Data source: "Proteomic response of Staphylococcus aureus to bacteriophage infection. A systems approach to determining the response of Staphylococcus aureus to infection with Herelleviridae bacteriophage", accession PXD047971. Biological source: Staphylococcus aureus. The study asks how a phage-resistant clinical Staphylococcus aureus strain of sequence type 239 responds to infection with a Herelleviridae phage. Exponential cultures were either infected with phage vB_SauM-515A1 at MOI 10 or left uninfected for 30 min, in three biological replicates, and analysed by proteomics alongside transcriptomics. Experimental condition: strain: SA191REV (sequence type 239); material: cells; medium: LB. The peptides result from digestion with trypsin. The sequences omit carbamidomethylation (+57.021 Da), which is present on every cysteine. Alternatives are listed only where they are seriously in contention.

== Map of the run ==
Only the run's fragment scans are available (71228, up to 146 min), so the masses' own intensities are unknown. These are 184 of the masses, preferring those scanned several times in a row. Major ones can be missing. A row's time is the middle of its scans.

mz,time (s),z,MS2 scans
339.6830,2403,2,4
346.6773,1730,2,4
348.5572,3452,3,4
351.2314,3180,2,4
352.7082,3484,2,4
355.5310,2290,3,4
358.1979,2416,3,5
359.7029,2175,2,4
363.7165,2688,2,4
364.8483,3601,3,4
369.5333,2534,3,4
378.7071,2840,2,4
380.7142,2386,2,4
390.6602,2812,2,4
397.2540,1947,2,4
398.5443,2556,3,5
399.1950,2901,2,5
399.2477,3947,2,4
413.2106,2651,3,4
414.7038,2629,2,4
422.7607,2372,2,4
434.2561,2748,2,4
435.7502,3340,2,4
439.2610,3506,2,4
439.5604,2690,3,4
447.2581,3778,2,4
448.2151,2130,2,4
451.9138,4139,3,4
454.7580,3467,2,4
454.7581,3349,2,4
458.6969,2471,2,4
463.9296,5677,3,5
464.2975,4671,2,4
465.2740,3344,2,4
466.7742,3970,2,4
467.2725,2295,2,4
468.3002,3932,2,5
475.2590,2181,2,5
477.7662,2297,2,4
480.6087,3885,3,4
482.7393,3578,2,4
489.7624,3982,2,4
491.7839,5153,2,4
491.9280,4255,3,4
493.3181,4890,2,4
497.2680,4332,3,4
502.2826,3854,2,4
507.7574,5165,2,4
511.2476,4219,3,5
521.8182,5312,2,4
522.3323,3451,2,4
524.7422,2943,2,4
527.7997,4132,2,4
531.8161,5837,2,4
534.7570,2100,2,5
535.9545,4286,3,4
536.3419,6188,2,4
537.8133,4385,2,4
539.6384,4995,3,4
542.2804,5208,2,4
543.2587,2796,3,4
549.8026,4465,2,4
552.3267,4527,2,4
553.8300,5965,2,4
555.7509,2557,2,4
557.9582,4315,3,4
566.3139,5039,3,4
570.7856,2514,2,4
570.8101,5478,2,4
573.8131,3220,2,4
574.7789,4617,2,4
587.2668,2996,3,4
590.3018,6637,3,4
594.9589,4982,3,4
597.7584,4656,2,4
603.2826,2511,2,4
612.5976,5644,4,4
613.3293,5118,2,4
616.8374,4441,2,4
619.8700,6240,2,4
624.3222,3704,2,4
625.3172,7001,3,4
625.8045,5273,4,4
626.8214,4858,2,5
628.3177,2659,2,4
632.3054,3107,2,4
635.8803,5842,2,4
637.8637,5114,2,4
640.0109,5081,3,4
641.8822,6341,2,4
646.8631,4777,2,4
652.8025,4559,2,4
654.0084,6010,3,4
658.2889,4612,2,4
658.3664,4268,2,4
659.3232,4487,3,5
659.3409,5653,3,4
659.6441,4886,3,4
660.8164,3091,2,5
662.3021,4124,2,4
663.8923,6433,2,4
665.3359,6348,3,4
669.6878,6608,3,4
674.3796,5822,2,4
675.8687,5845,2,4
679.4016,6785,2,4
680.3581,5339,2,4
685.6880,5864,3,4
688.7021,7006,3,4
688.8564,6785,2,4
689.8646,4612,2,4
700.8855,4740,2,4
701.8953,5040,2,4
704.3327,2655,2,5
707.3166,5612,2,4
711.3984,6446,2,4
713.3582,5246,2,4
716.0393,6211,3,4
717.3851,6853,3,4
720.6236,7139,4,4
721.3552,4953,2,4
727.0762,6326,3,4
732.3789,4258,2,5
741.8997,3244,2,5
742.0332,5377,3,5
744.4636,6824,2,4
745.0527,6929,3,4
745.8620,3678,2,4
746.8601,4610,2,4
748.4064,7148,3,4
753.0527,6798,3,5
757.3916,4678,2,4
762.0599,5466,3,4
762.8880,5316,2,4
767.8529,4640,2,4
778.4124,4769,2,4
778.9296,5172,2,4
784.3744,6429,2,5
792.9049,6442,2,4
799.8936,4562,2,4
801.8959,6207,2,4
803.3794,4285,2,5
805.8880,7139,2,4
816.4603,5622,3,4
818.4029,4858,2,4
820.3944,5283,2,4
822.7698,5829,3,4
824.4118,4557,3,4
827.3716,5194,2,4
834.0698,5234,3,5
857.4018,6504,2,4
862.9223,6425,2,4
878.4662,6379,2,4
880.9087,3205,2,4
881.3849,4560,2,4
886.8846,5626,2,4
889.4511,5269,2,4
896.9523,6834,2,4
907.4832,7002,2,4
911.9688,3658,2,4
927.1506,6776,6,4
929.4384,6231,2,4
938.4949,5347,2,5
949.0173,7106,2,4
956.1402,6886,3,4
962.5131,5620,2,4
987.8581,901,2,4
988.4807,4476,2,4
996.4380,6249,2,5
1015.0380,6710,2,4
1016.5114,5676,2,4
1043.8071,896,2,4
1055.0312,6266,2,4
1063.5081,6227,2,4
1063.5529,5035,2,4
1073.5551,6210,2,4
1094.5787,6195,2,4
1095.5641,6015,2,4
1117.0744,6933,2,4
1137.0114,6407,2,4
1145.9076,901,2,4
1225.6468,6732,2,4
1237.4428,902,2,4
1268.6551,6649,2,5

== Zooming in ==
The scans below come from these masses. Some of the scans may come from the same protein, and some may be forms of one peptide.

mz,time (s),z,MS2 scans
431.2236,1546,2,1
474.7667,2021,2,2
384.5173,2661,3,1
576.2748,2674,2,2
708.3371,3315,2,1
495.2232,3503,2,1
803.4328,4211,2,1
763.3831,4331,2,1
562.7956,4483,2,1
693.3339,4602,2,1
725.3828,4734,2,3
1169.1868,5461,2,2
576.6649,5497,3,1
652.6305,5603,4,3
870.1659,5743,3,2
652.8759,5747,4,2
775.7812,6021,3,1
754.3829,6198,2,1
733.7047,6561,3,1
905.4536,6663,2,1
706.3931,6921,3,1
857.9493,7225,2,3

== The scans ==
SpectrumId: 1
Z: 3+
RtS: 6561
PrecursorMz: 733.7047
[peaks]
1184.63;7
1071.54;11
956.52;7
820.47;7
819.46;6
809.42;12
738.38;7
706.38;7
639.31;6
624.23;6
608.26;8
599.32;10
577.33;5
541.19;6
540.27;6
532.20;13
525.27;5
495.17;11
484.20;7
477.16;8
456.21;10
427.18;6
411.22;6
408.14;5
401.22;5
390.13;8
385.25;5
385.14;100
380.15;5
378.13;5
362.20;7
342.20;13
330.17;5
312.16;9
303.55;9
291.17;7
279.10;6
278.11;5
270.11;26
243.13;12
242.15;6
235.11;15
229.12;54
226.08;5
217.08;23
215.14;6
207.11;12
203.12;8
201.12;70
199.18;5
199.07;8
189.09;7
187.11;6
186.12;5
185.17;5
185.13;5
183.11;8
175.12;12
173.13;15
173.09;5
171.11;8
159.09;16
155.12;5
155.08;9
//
Fragment annotation: 175.12 y1 | 1071.54 y9 | 820.47 y7 M+1 | 956.52 y8 | 1184.63 y10 | 706.38 y6 | 819.46 y7 | 577.33 y5 | 226.08 b2-H2O
Top hit: ENQTELEAVIDHIESITTR at M+1
Assignment confidence: 0.90
From: Type VII secretion system protein EssC (essC, A0A6G4IUB1)

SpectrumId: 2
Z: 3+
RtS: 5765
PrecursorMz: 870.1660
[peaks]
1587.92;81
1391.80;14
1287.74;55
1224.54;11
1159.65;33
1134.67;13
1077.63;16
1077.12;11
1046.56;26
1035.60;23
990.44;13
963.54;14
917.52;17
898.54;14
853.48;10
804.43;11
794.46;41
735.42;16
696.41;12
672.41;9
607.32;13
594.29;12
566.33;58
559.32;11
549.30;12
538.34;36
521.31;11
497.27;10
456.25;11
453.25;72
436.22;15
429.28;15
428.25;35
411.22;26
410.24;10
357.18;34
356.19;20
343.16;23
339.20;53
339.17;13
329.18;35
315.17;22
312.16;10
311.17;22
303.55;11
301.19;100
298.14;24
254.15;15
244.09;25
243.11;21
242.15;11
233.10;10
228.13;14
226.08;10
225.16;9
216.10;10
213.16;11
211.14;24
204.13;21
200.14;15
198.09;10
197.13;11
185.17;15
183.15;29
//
Fragment annotation: 301.19 y3 | 1587.92 y15 | 453.25 internal PLQN | 566.33 internal PLQNI | 339.20 internal PLQ | 794.46 y15++ | 428.25 a5 | 357.18 internal NIE | 244.09 internal GN(+0.98)A | 1035.60 y9 | 343.16 b4 | 315.17 a4 | 204.13 y2 | 356.19 internal LQN | 1077.63 y20++ M+1 | 429.28 y4 | 254.15 internal PVG | 898.54 y8 | 963.54 y18-NH3++ | 1391.80 y13 | 339.17 internal NIE-H2O | 1134.67 y10 | 696.41 y13++ | 456.25 b5 | 1077.12 y20++ | 559.32 y10-NH3++
Top hit: VGN(+0.98)ALPLQNIPVGTVVHNIELKPGK
Assignment confidence: 0.90
From: Large ribosomal subunit protein uL2 (rplB, P60431)

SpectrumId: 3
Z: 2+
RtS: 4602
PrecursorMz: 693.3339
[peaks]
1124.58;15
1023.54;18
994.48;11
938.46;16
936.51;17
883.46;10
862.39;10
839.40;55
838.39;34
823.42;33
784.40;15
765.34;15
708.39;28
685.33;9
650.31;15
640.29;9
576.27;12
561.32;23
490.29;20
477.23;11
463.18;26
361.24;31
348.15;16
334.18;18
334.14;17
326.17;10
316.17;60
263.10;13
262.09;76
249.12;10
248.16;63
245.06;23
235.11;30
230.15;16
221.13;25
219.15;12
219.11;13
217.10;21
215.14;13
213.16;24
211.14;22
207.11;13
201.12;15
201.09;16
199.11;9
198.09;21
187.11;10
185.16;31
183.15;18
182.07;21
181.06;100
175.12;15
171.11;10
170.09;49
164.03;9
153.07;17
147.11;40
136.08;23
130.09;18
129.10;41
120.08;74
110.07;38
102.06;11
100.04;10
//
Fragment annotation: 262.09 b2 | 120.08 imm F | 248.16 y2 | 129.10 y1-H2O | 147.11 y1 | 823.42 y7 | 361.24 y3 | 708.39 y6 | 463.18 internal DFAE | 245.06 b2-NH3 | 561.32 y5 | 198.09 b2-CH4SO | 490.29 y4 | 1023.54 y9 | 130.09 y1-NH3 | 936.51 y8 | 334.14 internal DFA | 348.15 internal FAE | 230.15 y2-H2O | 1124.58 y10 | 102.06 imm E
Top hit: NM(+15.99)TSLDFAEITK
Assignment confidence: 0.99
From: Large ribosomal subunit protein uL2 (rplB, P60431)
Probable co-eluting peptide: FSVIVPTYNSEK, 2+, precursor 692.36. Ions: 235.11 b2 | 334.18 b3 | 477.23 y4 | 640.29 y5 | 838.39 y7

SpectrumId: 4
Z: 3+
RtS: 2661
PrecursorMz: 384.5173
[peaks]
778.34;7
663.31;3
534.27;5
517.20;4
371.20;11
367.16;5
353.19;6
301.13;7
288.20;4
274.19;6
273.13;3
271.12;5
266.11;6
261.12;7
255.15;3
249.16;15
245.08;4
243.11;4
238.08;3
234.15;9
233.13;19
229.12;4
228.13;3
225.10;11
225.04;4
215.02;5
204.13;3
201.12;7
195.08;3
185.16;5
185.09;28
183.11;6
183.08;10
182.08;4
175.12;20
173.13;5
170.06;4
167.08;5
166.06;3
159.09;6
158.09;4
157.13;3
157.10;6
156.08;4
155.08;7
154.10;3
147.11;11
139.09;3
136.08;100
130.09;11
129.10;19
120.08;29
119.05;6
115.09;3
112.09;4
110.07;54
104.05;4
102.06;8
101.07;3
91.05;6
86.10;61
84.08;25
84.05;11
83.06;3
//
Fragment annotation: 136.08 imm Y | 86.10 imm L/I | 110.07 imm H | 84.08 imm K-NH3 | 129.10 y1-H2O | 233.13 a2 | 84.05 imm E-H2O | 225.10 internal HS | 147.11 y1 | 130.09 y1-NH3 | 371.20 y3 | 234.15 y2 | 102.06 imm E | 201.12 internal LD-CO | 301.13 internal YH | 778.34 y6 | 261.12 b2 | 353.19 y3-H2O | 534.27 y4 | 229.12 internal LD | 245.08 internal DE | 517.20 internal EYHS | 273.13 internal YH-CO | 663.31 y5
Top hit: PYLDEYHSK
Assignment confidence: 0.98
From: Staphylococcal protein (ACR79_00190, A0A0D6HM31)

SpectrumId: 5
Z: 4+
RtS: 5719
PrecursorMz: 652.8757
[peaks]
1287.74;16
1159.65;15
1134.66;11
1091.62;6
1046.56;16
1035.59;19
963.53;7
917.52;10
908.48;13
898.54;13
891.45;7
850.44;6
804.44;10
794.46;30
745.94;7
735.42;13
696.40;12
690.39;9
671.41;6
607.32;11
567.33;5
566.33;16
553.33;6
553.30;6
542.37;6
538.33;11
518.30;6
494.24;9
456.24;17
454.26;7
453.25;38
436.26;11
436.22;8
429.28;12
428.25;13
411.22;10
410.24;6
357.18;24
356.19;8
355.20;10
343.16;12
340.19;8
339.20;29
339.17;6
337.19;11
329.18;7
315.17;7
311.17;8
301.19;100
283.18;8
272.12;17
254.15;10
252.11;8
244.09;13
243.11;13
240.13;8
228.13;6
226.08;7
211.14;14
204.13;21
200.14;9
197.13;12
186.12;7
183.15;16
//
The same neutral mass as scan 2, in a different charge state. The peaks in common include that scan's y2, y3, y4, y8, y9, y10, y13++ and y15++.
Fragment annotation: 301.19 y3 | 453.25 internal PLQN | 794.46 y15++ | 339.20 internal PLQ | 357.18 internal NIE | 204.13 y2 | 1035.59 y9 | 456.24 b5 | 272.12 b3 | 566.33 internal PLQNI | 428.25 a5 | 244.09 internal GN(+0.98)A | 908.48 b9 | 898.54 y8 | 696.40 y13++ | 429.28 y4 | 343.16 b4 | 1134.66 y10 | 355.20 internal PVGT | 254.15 internal PVG | 494.24 internal HNIE | 356.19 internal LQN | 283.18 y3-H2O | 745.94 y14++ | 454.26 internal PVGTV | 891.45 b9-NH3 | 315.17 a4 | 186.12 y2-H2O | 542.37 y5 | 518.30 y9++ | 553.33 internal PVGTVV | 339.17 internal NIE-H2O | 671.41 y6 | 553.30 b6
Top hit: VGN(+0.98)ALPLQNIPVGTVVHNIELKPGK
Assignment confidence: 0.95
From: Large ribosomal subunit protein uL2 (rplB, P60431)

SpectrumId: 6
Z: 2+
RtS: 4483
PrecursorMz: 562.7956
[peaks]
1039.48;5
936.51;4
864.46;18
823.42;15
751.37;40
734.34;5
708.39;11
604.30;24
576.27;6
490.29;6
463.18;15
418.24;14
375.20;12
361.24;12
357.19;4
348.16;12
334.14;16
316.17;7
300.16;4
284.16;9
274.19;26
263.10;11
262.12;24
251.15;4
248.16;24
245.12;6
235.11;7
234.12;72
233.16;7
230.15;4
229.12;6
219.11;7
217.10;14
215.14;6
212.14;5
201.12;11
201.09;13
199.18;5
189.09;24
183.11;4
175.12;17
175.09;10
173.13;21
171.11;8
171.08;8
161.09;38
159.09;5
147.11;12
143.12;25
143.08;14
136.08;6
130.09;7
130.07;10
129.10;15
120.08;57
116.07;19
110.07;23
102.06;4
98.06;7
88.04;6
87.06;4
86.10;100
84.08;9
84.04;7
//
Relative to scan 3, this peptide measures about 261.08 Da lighter. Shared peaks include scan 3's y1, y2, y3, y4, y6, y7 and y8.
Fragment annotation: 86.10 imm L/I | 120.08 imm F | 161.09 a2 | 189.09 b2 | 248.16 y2 | 334.14 internal DFA | 823.42 y7 | 463.18 internal DFAE | 129.10 y1-H2O | 348.16 internal FAE | 147.11 y1 | 361.24 y3 | 708.39 y6 | 84.08 imm K-NH3 | 284.16 b3-H2O | 171.08 b2-H2O | 84.04 imm E-H2O | 130.09 y1-NH3 | 490.29 y4 | 88.04 imm D | 936.51 y8 | 230.15 y2-H2O | 102.06 imm E
Top hit: TSLDFAEITK
Assignment confidence: 0.99
From: Large ribosomal subunit protein uL2 (rplB, P60431)

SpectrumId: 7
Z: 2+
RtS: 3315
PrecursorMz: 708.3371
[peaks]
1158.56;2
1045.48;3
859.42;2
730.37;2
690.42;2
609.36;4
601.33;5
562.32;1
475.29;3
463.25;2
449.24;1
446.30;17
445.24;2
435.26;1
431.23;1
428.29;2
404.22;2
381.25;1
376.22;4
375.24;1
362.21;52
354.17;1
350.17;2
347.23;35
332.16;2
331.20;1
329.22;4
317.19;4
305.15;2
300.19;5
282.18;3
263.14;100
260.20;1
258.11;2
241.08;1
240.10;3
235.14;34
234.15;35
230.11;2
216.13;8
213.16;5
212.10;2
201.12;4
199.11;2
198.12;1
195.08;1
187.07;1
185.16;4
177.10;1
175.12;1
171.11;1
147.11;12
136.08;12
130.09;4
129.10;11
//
Fragment annotation: 601.33 y5 | 240.10 b2-H2O | 1045.48 y9 | 1158.56 y10 | 258.11 b2 | 859.42 y7 | 230.11 a2 | 730.37 y6 | 175.12 y1 | 241.08 b2-NH3 | 375.24 y3 | 354.17 b3-NH3
Top hit: QELGEEEPELSR
Assignment confidence: 0.90
From: Uncharacterized protein (D7S40_00925, A0A641ABT9)

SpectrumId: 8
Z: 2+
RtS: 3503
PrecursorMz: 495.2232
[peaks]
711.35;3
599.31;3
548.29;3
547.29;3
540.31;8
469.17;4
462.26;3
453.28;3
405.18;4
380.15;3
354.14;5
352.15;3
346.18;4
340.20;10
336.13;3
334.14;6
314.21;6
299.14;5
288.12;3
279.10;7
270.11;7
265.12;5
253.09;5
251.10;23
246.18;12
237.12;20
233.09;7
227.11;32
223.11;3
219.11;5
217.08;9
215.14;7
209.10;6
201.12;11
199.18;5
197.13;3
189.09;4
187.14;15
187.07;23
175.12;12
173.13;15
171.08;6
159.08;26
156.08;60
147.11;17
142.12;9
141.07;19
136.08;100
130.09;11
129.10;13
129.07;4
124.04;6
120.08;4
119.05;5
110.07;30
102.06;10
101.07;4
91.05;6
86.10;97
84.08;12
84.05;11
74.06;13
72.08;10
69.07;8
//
Fragment annotation: 136.08 imm Y | 86.10 imm L/I | 251.10 a2 | 175.12 y1 | 84.05 imm E-H2O | 102.06 imm E | 279.10 b2 | 405.18 y6-NH3++ | 548.29 y4 | 711.35 y5
Top hit: YDYMIER
Assignment confidence: 0.90
From: Staphylococcal protein (ACR79_00190, A0A0D6HM31)

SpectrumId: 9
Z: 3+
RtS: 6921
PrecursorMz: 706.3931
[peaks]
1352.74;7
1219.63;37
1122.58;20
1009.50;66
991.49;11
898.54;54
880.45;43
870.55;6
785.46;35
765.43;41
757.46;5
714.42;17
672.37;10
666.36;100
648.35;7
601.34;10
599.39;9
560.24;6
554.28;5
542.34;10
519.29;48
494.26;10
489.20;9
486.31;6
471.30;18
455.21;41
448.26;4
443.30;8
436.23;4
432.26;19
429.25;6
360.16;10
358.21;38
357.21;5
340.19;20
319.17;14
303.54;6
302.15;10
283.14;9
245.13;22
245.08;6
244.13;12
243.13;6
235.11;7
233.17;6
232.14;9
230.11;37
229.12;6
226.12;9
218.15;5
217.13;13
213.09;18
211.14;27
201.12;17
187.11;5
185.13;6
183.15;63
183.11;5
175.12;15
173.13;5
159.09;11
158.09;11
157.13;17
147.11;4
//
Fragment annotation: 471.30 b5 | 244.13 b3 | 542.34 b6 | 226.12 b3-H2O | 443.30 a5 | 187.11 b2 | 147.11 y1
Top hit: VSGVKAIEATTTAQDLERVK at M+1
Assignment confidence: 0.30
From: DUF1542 domain-containing protein (GAY51_13645, A0A6A9H3Y6), if the peptide is right

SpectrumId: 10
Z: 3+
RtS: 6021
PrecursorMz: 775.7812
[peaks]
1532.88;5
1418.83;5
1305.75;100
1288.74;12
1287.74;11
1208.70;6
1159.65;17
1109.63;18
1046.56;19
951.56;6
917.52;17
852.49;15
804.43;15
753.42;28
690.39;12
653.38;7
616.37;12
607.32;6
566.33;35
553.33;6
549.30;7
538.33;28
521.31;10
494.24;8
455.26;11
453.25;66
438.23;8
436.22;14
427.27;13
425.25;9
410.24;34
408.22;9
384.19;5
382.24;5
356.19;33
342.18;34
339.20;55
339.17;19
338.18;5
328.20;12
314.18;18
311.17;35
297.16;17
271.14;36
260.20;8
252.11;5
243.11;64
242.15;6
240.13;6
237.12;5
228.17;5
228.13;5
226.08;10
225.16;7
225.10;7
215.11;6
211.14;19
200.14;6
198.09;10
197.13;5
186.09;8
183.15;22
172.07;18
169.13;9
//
Fragment annotation: 1305.75 y12 | 453.25 internal PLQN | 243.11 internal GNA | 339.20 internal PLQ | 271.14 b3 | 566.33 internal PLQNI | 342.18 b4 | 356.19 internal LQN | 753.42 y6 | 1109.63 y10 | 314.18 a4 | 852.49 y7 | 427.27 a5 | 1288.74 y12-H2O M+1 | 616.37 y5 | 1287.74 y12-H2O | 455.26 b5 | 260.20 y2 | 494.24 internal HNIE | 438.23 b5-NH3 | 653.38 y12++ | 553.33 internal PVGTVV | 1208.70 y11 | 951.56 y8 | 1532.88 y14 | 1418.83 y13
Top hit: VGNALPLQNIPVGTVVHNIELK
Assignment confidence: 0.99
From: Large ribosomal subunit protein uL2 (rplB, P60431)

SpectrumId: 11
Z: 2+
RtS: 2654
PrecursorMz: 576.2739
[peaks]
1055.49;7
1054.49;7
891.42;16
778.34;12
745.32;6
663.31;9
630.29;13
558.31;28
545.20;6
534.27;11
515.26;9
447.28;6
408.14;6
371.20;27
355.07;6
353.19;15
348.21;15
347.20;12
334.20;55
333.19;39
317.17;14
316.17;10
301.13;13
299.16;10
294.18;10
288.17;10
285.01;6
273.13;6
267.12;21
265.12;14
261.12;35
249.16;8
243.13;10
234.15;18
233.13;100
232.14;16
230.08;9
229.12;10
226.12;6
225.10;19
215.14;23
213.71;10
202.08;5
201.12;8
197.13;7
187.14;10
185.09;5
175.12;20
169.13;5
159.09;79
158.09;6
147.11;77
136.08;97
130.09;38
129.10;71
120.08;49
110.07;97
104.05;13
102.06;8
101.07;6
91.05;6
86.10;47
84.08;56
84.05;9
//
The same neutral mass as scan 4, in a different charge state and at about the same time. Shared peaks include that scan's b2, y1, y2, y3, y4, y5 and y6.
Fragment annotation: 233.13 a2 | 136.08 imm Y | 110.07 imm H | 147.11 y1 | 129.10 y1-H2O | 84.08 imm K-NH3 | 86.10 imm L/I | 130.09 y1-NH3 | 261.12 b2 | 371.20 y3 | 225.10 internal HS | 234.15 y2 | 891.42 y7 | 353.19 y3-H2O | 301.13 internal YH | 778.34 y6 | 534.27 y4 | 229.12 internal LD | 663.31 y5 | 84.05 imm E-H2O | 201.12 internal LD-CO | 102.06 imm E | 1055.49 y8 M+1 | 1054.49 y8 | 408.14 internal DEY | 273.13 internal YH-CO | 545.20 internal DEYH
Top hit: PYLDEYHSK
Assignment confidence: 0.99
From: Staphylococcal protein (ACR79_00190, A0A0D6HM31)

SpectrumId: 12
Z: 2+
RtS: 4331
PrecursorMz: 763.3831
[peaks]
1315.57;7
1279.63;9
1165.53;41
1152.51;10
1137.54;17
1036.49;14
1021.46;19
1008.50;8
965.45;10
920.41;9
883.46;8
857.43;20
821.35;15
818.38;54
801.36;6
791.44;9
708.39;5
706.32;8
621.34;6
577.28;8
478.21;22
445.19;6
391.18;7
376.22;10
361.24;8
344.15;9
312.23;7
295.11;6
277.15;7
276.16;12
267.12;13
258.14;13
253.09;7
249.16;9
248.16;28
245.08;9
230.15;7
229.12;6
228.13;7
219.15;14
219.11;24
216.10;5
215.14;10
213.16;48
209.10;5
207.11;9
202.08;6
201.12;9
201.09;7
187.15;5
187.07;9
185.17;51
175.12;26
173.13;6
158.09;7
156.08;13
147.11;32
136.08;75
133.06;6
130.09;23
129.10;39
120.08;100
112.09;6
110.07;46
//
Compared with scan 6, this peptide measures about 401.17 Da heavier. The peaks in common include that scan's y1, y2, y3 and y6.
Fragment annotation: 120.08 imm F | 818.38 b7 | 1165.53 b10 | 129.10 y1-H2O | 147.11 y1 | 248.16 y2 | 130.09 y1-NH3 | 1137.54 a10 | 1036.49 b9 | 965.45 b8 | 1008.50 a9 | 361.24 y3 | 230.15 y2-H2O | 801.36 b7-NH3 | 112.09 imm R-NH3 | 708.39 y6
Top hit: RNMTSLDFAEITK
Assignment confidence: 0.90
From: Large ribosomal subunit protein uL2 (rplB, P60431)

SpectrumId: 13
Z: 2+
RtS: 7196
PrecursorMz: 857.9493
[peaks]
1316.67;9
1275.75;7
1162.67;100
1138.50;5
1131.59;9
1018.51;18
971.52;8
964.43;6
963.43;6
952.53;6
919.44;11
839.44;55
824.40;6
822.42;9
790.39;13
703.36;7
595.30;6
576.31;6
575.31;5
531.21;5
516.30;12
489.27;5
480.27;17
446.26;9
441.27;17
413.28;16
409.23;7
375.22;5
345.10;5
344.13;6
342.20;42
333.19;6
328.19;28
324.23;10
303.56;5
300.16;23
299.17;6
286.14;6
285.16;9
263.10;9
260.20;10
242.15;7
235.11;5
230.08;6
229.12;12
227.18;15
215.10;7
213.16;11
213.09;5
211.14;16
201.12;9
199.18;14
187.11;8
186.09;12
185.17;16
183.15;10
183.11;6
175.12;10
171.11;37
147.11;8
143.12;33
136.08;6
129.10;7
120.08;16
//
Fragment annotation: 342.20 internal LEV | 171.11 b2 | 143.12 a2 | 300.16 b3 | 1018.51 y10 | 790.39 y8 | 919.44 y9 | 260.20 y2 | 1316.67 y13 | 446.26 y4 | 1131.59 y11 | 285.16 internal VGQ | 147.11 y1 | 703.36 y7 | 129.10 y1-H2O | 299.17 internal GQI | 286.14 internal EVG | 375.22 y3 | 575.31 y5
Top hit: GLEVGQIVESGAEADIK
Assignment confidence: 0.99
From: Large ribosomal subunit protein uL2 (rplB, P60431)
Probable co-eluting peptide: VLNDDFGLVEGLMTTIHAYTGDQNTQDAPHR, 4+, precursor 857.91. Ions: 175.12 y1 | 213.16 b2 | 409.23 y3 | 480.27 y4 | 595.30 y5 | 824.40 y7

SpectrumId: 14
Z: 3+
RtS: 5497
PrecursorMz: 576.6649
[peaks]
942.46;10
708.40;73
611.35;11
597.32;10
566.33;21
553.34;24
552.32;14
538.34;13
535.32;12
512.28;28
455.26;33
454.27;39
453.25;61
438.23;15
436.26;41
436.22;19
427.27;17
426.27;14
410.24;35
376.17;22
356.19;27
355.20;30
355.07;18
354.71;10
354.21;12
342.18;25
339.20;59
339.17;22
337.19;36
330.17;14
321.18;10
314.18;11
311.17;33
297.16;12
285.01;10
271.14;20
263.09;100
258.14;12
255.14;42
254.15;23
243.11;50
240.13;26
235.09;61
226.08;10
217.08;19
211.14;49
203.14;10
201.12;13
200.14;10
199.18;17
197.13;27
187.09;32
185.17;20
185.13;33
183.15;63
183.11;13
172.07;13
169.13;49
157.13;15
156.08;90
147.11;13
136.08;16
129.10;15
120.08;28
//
Relative to scan 10, this peptide measures about 597.35 Da lighter. The peaks in common include scan 10's b3, b4 and b5. Moved by the same mass: that scan's y6 to 156.08 (y1 here), y7 to 255.14 (y2 here), y8 to 354.21 (y3 here), y10 to 512.28 (y5 here), y11 to 611.35 (y6 here).
Fragment annotation: 156.08 y1 | 708.40 y7 | 453.25 internal PLQN | 339.20 internal PLQ | 243.11 internal GNA | 255.14 y2 | 454.27 internal PVGTV | 455.26 b5 | 355.20 internal PVGT | 512.28 y5 | 356.19 internal LQN | 240.13 internal VGT-H2O | 342.18 b4 | 553.34 internal PVGTVV | 254.15 internal PVG | 566.33 internal PLQNI | 271.14 b3 | 427.27 a5 | 129.10 a2 | 438.23 b5-NH3 | 552.32 b6 | 258.14 internal VGT | 354.21 y3 | 314.18 a4 | 611.35 y6 | 354.71 y7++
Top hit: VGNALPLQNIPVGTVVH
Assignment confidence: 0.99
From: Large ribosomal subunit protein uL2 (rplB, P60431)

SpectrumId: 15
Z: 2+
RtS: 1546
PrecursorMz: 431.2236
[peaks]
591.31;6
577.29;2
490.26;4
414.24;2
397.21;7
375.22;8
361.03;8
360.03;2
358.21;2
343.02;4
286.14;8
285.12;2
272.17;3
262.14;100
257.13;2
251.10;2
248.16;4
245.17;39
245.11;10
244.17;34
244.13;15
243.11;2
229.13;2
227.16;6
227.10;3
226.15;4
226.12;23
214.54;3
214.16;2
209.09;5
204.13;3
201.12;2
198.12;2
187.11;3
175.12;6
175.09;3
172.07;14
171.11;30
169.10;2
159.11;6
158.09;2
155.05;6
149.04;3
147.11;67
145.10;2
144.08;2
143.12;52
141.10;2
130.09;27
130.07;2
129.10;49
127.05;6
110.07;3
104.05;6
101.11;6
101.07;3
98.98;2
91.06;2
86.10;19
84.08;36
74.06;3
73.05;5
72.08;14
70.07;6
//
Fragment annotation: 147.11 y1 | 129.10 y1-H2O | 84.08 imm K-NH3 | 130.09 y1-NH3 | 72.08 imm V | 172.07 b2 | 101.11 imm K | 155.05 b2-NH3 | 591.31 y5 | 248.16 y2 | 490.26 y4 | 101.07 imm Q | 74.06 imm T | 358.21 y3-H2O | 144.08 a2
Top hit: GNVTNQTK
Assignment confidence: 0.80
From: Uncharacterized protein (D7S40_00925, A0A641ABT9), if the peptide is right

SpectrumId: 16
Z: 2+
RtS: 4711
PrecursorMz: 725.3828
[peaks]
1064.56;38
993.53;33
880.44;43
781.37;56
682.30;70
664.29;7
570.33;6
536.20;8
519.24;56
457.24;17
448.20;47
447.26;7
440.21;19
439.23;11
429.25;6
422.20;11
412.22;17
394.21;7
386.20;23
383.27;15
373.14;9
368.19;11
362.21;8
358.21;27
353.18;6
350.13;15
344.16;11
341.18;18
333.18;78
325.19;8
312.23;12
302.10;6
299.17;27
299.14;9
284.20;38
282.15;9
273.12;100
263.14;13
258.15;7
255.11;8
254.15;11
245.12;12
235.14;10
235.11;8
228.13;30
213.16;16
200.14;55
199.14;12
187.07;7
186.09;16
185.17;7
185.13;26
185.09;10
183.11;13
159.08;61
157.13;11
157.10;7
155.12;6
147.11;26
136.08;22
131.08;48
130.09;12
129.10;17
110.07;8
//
Fragment annotation: 273.12 b3 | 333.18 y3 | 682.30 y6 | 159.08 b2 | 781.37 y7 | 519.24 y5 | 200.14 internal NI-CO | 131.08 a2 | 448.20 y4 | 880.44 y8 | 1064.56 y10 | 284.20 internal ALV | 993.53 y9 | 228.13 internal NI | 299.17 internal ANI | 358.21 a4 | 185.13 internal IA | 147.11 y1 | 386.20 b4 | 136.08 imm Y | 440.21 b5-NH3 | 129.10 y1-H2O | 457.24 b5 | 213.16 internal LV | 186.09 internal AN | 383.27 internal ALVV | 350.13 internal YAD | 263.14 internal VY | 130.09 y1-NH3 | 245.12 a3 | 312.23 internal LVV | 199.14 internal VV | 439.23 b5-H2O | 368.19 b4-H2O | 157.13 internal IA-CO | 235.14 internal VY-CO | 373.14 internal ADGE | 235.11 internal YA | 362.21 internal VVY | 255.11 b3-H2O | 185.17 internal LV-CO | 187.07 internal AD | 664.29 y6-H2O | 258.15 y2-H2O | 429.25 a5 | 302.10 internal DGE | 570.33 b6
Top hit: SANIALVVYADGEK
Assignment confidence: 0.99
From: Large ribosomal subunit protein uL2 (rplB, P60431)

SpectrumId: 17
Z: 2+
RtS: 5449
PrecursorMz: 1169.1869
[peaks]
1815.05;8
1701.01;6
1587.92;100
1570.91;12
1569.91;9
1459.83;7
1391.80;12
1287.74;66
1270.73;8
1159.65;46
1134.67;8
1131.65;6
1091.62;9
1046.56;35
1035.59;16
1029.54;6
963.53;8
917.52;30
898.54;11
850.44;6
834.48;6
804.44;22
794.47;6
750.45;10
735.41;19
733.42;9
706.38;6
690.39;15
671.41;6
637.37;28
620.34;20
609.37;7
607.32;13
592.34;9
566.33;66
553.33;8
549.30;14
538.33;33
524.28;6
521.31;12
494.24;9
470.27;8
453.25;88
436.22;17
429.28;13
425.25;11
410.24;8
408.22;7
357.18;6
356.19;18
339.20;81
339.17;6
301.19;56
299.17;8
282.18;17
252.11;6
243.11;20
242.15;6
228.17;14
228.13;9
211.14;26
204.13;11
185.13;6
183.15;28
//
Against scan 5, this peptide measures about 271.11 Da lighter. Recurring here: scan 5's y2, y3, y4, y6, y8, y9, y10 and y15++. Moved by the same mass: scan 5's b5 to 185.13 (b2 here), b6 to 282.18 (b3 here), b9 to 637.37 (b6 here).
Fragment annotation: 1587.92 y15 | 453.25 internal PLQN | 339.20 internal PLQ | 566.33 internal PLQNI | 301.19 y3 | 637.37 b6 | 620.34 b6-NH3 | 356.19 internal LQN | 282.18 b3 | 1035.59 y9 | 429.28 y4 | 1391.80 y13 | 1570.91 y15-NH3 | 898.54 y8 | 204.13 y2 | 750.45 b7 | 1569.91 y15-H2O | 494.24 internal HNIE | 733.42 b7-NH3 | 1134.67 y10 | 553.33 internal PVGTVV | 1815.05 y17 | 609.37 a6 | 339.17 internal NIE-H2O | 1701.01 y16 | 357.18 internal NIE | 794.47 y15++ | 671.41 y6 | 185.13 b2
Top hit: ALPLQNIPVGTVVHNIELKPGK
Assignment confidence: 0.99
From: Large ribosomal subunit protein uL2 (rplB, P60431)

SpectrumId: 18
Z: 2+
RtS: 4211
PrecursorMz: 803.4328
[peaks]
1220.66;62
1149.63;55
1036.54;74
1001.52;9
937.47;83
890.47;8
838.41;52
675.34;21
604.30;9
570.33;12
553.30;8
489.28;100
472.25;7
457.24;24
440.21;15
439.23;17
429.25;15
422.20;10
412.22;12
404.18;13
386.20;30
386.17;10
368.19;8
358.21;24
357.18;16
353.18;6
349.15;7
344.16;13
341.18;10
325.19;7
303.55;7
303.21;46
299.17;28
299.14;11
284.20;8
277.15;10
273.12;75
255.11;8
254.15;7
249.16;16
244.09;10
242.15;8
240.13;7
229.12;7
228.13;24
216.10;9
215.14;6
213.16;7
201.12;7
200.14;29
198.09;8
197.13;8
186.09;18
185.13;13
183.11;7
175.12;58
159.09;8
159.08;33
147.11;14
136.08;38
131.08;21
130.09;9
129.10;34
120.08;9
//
Against scan 16, this peptide measures about 156.10 Da heavier. Shared peaks include scan 16's b2, b3, b4, b5 and b6. Moved by the same mass: that scan's y1 to 303.21 (y2 here), y3 to 489.28 (y4 here), y4 to 604.30 (y5 here), y5 to 675.34 (y6 here), y6 to 838.41 (y7 here).
Fragment annotation: 489.28 y4 | 937.47 y8 | 273.12 b3 | 1036.54 y9 | 1220.66 y11 | 175.12 y1 | 1149.63 y10 | 838.41 y7 | 303.21 y2 | 136.08 imm Y | 159.08 b2 | 386.20 b4 | 200.14 internal NI-CO | 299.17 internal ANI | 228.13 internal NI | 457.24 b5 | 358.21 a4 | 675.34 y6 | 131.08 a2 | 186.09 internal AN | 439.23 b5-H2O | 440.21 b5-NH3 | 429.25 a5 | 185.13 internal IA | 570.33 b6 | 244.09 internal ADG | 604.30 y5 | 553.30 b6-NH3 | 284.20 internal ALV | 255.11 b3-H2O | 368.19 b4-H2O | 472.25 y4-NH3 | 213.16 internal LV
Top hit: SANIALVVYADGEKR
Assignment confidence: 0.99
From: Large ribosomal subunit protein uL2 (rplB, P60431)

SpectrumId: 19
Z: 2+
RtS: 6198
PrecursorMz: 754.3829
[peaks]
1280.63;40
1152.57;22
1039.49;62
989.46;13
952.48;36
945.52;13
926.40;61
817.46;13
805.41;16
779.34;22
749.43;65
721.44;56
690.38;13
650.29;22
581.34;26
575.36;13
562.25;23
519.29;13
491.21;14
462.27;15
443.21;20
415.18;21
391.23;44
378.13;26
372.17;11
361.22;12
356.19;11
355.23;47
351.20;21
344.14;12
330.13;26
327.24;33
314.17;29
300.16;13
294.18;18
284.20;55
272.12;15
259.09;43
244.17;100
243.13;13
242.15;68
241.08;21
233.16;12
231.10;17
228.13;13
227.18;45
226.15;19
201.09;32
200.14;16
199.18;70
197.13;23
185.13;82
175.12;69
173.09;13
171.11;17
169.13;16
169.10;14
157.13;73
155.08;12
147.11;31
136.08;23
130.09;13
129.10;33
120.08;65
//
Fragment annotation: 244.17 y2 | 185.13 b2 | 157.13 a2 | 120.08 imm F | 391.23 y3 | 952.48 y8 | 129.10 y1-H2O | 147.11 y1 | 314.17 b3 | 330.13 internal AEE | 378.13 internal FDD | 415.18 internal DDLA | 443.21 b4 | 226.15 y2-H2O | 805.41 y7 | 462.27 y4 | 491.21 internal IFDD | 690.38 y6 | 300.16 internal DLA | 130.09 y1-NH3 | 575.36 y5 | 344.14 internal DDL | 372.17 internal EEI
Top hit: LAEEIFDDLAFPK
Assignment confidence: 0.90
From: UPF0346 protein in crr 3'region (Q7BEF3)
Probable co-eluting peptide: ILGAILFEQTMDR, 2+, precursor 753.90. Ions: 175.12 y1 | 227.18 b2 | 284.20 b3 | 355.23 b4 | 650.29 y5 | 779.34 y6 | 926.40 y7 | 1039.49 y8 | 1152.57 y9 | 1280.63 y11

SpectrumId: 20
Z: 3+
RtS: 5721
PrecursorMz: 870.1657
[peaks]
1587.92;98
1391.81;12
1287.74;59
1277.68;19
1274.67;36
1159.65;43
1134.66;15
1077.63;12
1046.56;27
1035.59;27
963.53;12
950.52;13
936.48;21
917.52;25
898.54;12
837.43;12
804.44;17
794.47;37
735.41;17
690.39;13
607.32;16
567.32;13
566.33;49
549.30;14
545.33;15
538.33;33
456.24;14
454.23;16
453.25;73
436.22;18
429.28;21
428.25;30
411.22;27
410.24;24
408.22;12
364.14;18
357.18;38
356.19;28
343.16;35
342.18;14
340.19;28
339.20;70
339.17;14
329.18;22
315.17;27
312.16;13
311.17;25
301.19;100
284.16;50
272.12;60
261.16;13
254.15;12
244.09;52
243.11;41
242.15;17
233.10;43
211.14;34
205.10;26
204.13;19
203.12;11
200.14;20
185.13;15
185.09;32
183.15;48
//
The same precursor as scan 2. The peaks in common include scan 2's y3, y4, y8, y9, y10, y13, y15 and y15++.
Fragment annotation: 301.19 y3 | 1587.92 y15 | 453.25 internal PLQN | 339.20 internal PLQ | 272.12 b3 | 244.09 internal GN(+0.98)A | 284.16 y3-NH3 | 566.33 internal PLQNI | 357.18 internal NIE | 794.47 y15++ | 343.16 b4 | 428.25 a5 | 356.19 internal LQN | 1035.59 y9 | 315.17 a4 | 429.28 y4 | 204.13 y2 | 1134.66 y10 | 339.17 internal NIE-H2O | 456.24 b5 | 898.54 y8 | 254.15 internal PVG | 1391.81 y13
Top hit: VGN(+0.98)ALPLQNIPVGTVVHNIELKPGK
Assignment confidence: 0.85
From: Large ribosomal subunit protein uL2 (rplB, P60431)

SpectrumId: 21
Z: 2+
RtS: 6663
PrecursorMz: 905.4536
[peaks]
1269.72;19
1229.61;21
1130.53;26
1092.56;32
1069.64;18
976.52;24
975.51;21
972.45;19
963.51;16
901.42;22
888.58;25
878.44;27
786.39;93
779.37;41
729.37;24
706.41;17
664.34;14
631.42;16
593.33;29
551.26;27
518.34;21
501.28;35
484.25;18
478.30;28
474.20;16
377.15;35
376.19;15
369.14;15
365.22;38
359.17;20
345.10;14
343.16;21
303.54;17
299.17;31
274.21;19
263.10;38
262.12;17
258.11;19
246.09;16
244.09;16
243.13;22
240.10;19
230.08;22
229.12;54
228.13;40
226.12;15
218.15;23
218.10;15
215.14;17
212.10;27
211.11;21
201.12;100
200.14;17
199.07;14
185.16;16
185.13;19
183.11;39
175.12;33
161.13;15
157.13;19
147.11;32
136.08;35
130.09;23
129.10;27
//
Fragment annotation: 201.12 a2 | 229.12 b2 | 365.22 y3 | 377.15 internal FDN | 147.11 y1 | 1092.56 y9 | 593.33 y5 | 478.30 y4 | 129.10 y1-H2O | 130.09 y1-NH3 | 218.15 y2 | 343.16 internal DNL | 211.11 b2-H2O | 706.41 y6 | 200.14 y2-H2O | 963.51 y8 | 376.19 b3
Top hit: EVFDNLEQEIDLFAK
Assignment confidence: 0.90
From: Staphylococcal protein (ACR79_00190, A0A0D6HM31)

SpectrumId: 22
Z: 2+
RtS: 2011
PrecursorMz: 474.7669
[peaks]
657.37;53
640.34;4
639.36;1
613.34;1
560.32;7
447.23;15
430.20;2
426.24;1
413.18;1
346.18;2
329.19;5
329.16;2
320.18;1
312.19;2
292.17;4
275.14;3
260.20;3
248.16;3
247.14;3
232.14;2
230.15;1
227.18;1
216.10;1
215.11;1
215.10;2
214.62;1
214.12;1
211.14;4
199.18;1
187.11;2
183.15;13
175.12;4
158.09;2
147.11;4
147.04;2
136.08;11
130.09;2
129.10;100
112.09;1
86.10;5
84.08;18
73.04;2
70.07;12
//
Fragment annotation: 657.37 y6 | 84.08 imm K-NH3 | 447.23 y4 | 183.15 internal PI-CO | 70.07 imm P | 136.08 imm Y | 560.32 y5 | 86.10 imm L/I | 329.19 y6++ | 211.14 internal PI | 292.17 b2 | 640.34 y6-NH3 | 175.12 y1 | 275.14 b2-NH3 | 430.20 y4-NH3 | 329.16 y3-NH3 | 312.19 internal PIT | 158.09 y1-NH3 | 346.18 y3 | 232.14 y2 | 639.36 y6-H2O | 215.11 y2-NH3 | 112.09 imm R-NH3 | 320.18 y6-H2O++ | 216.10 internal TN | 426.24 internal PITN
Top hit: YKPITNGR
Assignment confidence: 0.99
From: Large ribosomal subunit protein uL2 (rplB, P60431)

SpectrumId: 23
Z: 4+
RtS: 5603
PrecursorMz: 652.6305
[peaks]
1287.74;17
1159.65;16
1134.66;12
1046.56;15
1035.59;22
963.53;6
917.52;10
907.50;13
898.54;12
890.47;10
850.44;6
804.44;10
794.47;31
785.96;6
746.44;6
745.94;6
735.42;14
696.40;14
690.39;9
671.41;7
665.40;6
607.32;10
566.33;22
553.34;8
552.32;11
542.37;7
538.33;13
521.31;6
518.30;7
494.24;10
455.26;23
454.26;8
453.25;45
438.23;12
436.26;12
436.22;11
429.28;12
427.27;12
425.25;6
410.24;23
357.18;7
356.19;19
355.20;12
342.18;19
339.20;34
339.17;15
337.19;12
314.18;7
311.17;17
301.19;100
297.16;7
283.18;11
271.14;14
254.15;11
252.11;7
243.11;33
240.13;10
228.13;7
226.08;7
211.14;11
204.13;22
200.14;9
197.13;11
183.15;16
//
Compared with scan 5, this peptide measures about 0.98 Da lighter. Shared peaks include scan 5's y6, y8, y9, y9++, y10, y13++, y14++ and y15++. Moved by the same mass: that scan's b3 to 271.14, b4 to 342.18, b5 to 455.26, b6 to 552.32, b9 to 907.50.
Fragment annotation: 301.19 y3 | 453.25 internal PLQN | 339.20 internal PLQ | 243.11 internal QN | 794.47 y15++ | 455.26 b5 | 1035.59 y9 | 204.13 y2 | 566.33 internal PLQNI | 356.19 internal LQN | 342.18 b4 | 183.15 internal LP-CO | 339.17 internal NIE-H2O | 696.40 y13++ | 271.14 b3 | 907.50 b9 | 438.23 b5-NH3 | 1134.66 y10 | 429.28 y4 | 355.20 internal PVGT | 898.54 y8 | 427.27 a5 | 552.32 b6 | 283.18 y3-H2O | 197.13 internal PV | 211.14 internal LP | 254.15 internal PVG | 890.47 b9-NH3 | 494.24 internal HNIE | 200.14 internal NI-CO | 454.26 internal PVGTV | 553.34 internal PVGTVV | 252.11 internal HN | 357.18 internal NIE | 314.18 a4 | 228.13 internal NI | 542.37 y5 | 671.41 y6 | 518.30 y9++ | 746.44 y14++ M+1 | 745.94 y14++ | 665.40 b7
Top hit: VGNALPLQNIPVGTVVHNIELKPGK
Assignment confidence: 0.99
From: Large ribosomal subunit protein uL2 (rplB, P60431)

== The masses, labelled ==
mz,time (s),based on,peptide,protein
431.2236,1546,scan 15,GNVTNQTK (uncertain),"Uncharacterized protein (A0A641ABT9), if the peptide is right"
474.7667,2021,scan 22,YKPITNGR,rplB
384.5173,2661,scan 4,PYLDEYHSK,Staphylococcal protein (A0A0D6HM31)
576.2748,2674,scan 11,PYLDEYHSK,Staphylococcal protein (A0A0D6HM31)
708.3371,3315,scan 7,QELGEEEPELSR,Uncharacterized protein (A0A641ABT9)
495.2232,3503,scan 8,YDYMIER,Staphylococcal protein (A0A0D6HM31)
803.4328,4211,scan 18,SANIALVVYADGEKR,rplB
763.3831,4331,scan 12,RNMTSLDFAEITK,rplB
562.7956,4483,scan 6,TSLDFAEITK,rplB
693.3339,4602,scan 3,NM(+15.99)TSLDFAEITK,rplB
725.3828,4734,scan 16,SANIALVVYADGEK,rplB
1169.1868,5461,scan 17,ALPLQNIPVGTVVHNIELKPGK,rplB
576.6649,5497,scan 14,VGNALPLQNIPVGTVVH,rplB
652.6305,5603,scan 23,VGNALPLQNIPVGTVVHNIELKPGK,rplB
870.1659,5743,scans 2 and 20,VGN(+0.98)ALPLQNIPVGTVVHNIELKPGK,rplB
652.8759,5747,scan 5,VGN(+0.98)ALPLQNIPVGTVVHNIELKPGK,rplB
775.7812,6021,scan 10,VGNALPLQNIPVGTVVHNIELK,rplB
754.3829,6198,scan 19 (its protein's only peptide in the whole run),LAEEIFDDLAFPK,UPF0346 protein in crr 3'region (Q7BEF3) (rests on one peptide)
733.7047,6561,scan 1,ENQTELEAVIDHIESITTR at M+1,essC
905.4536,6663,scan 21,EVFDNLEQEIDLFAK,Staphylococcal protein (A0A0D6HM31)
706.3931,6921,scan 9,VSGVKAIEATTTAQDLERVK at M+1 (only a guess),"DUF1542 domain-containing protein (A0A6A9H3Y6), if the peptide is right"
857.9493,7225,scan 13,GLEVGQIVESGAEADIK,rplB

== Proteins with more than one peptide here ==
- Scans 2, 3, 5, 6, 10, 12, 13, 14, 16, 17, 18, 20, 22 and 23: 11 peptides of Large ribosomal subunit protein uL2 (rplB, P60431). These scans cover residues 6-26, 88-102 and 109-150 of its 277 residues.
- Scans 4, 8, 11 and 21: 3 peptides of Staphylococcal protein (ACR79_00190, A0A0D6HM31). These scans cover residues 7-21, 32-40 and 74-80 of its 113 residues.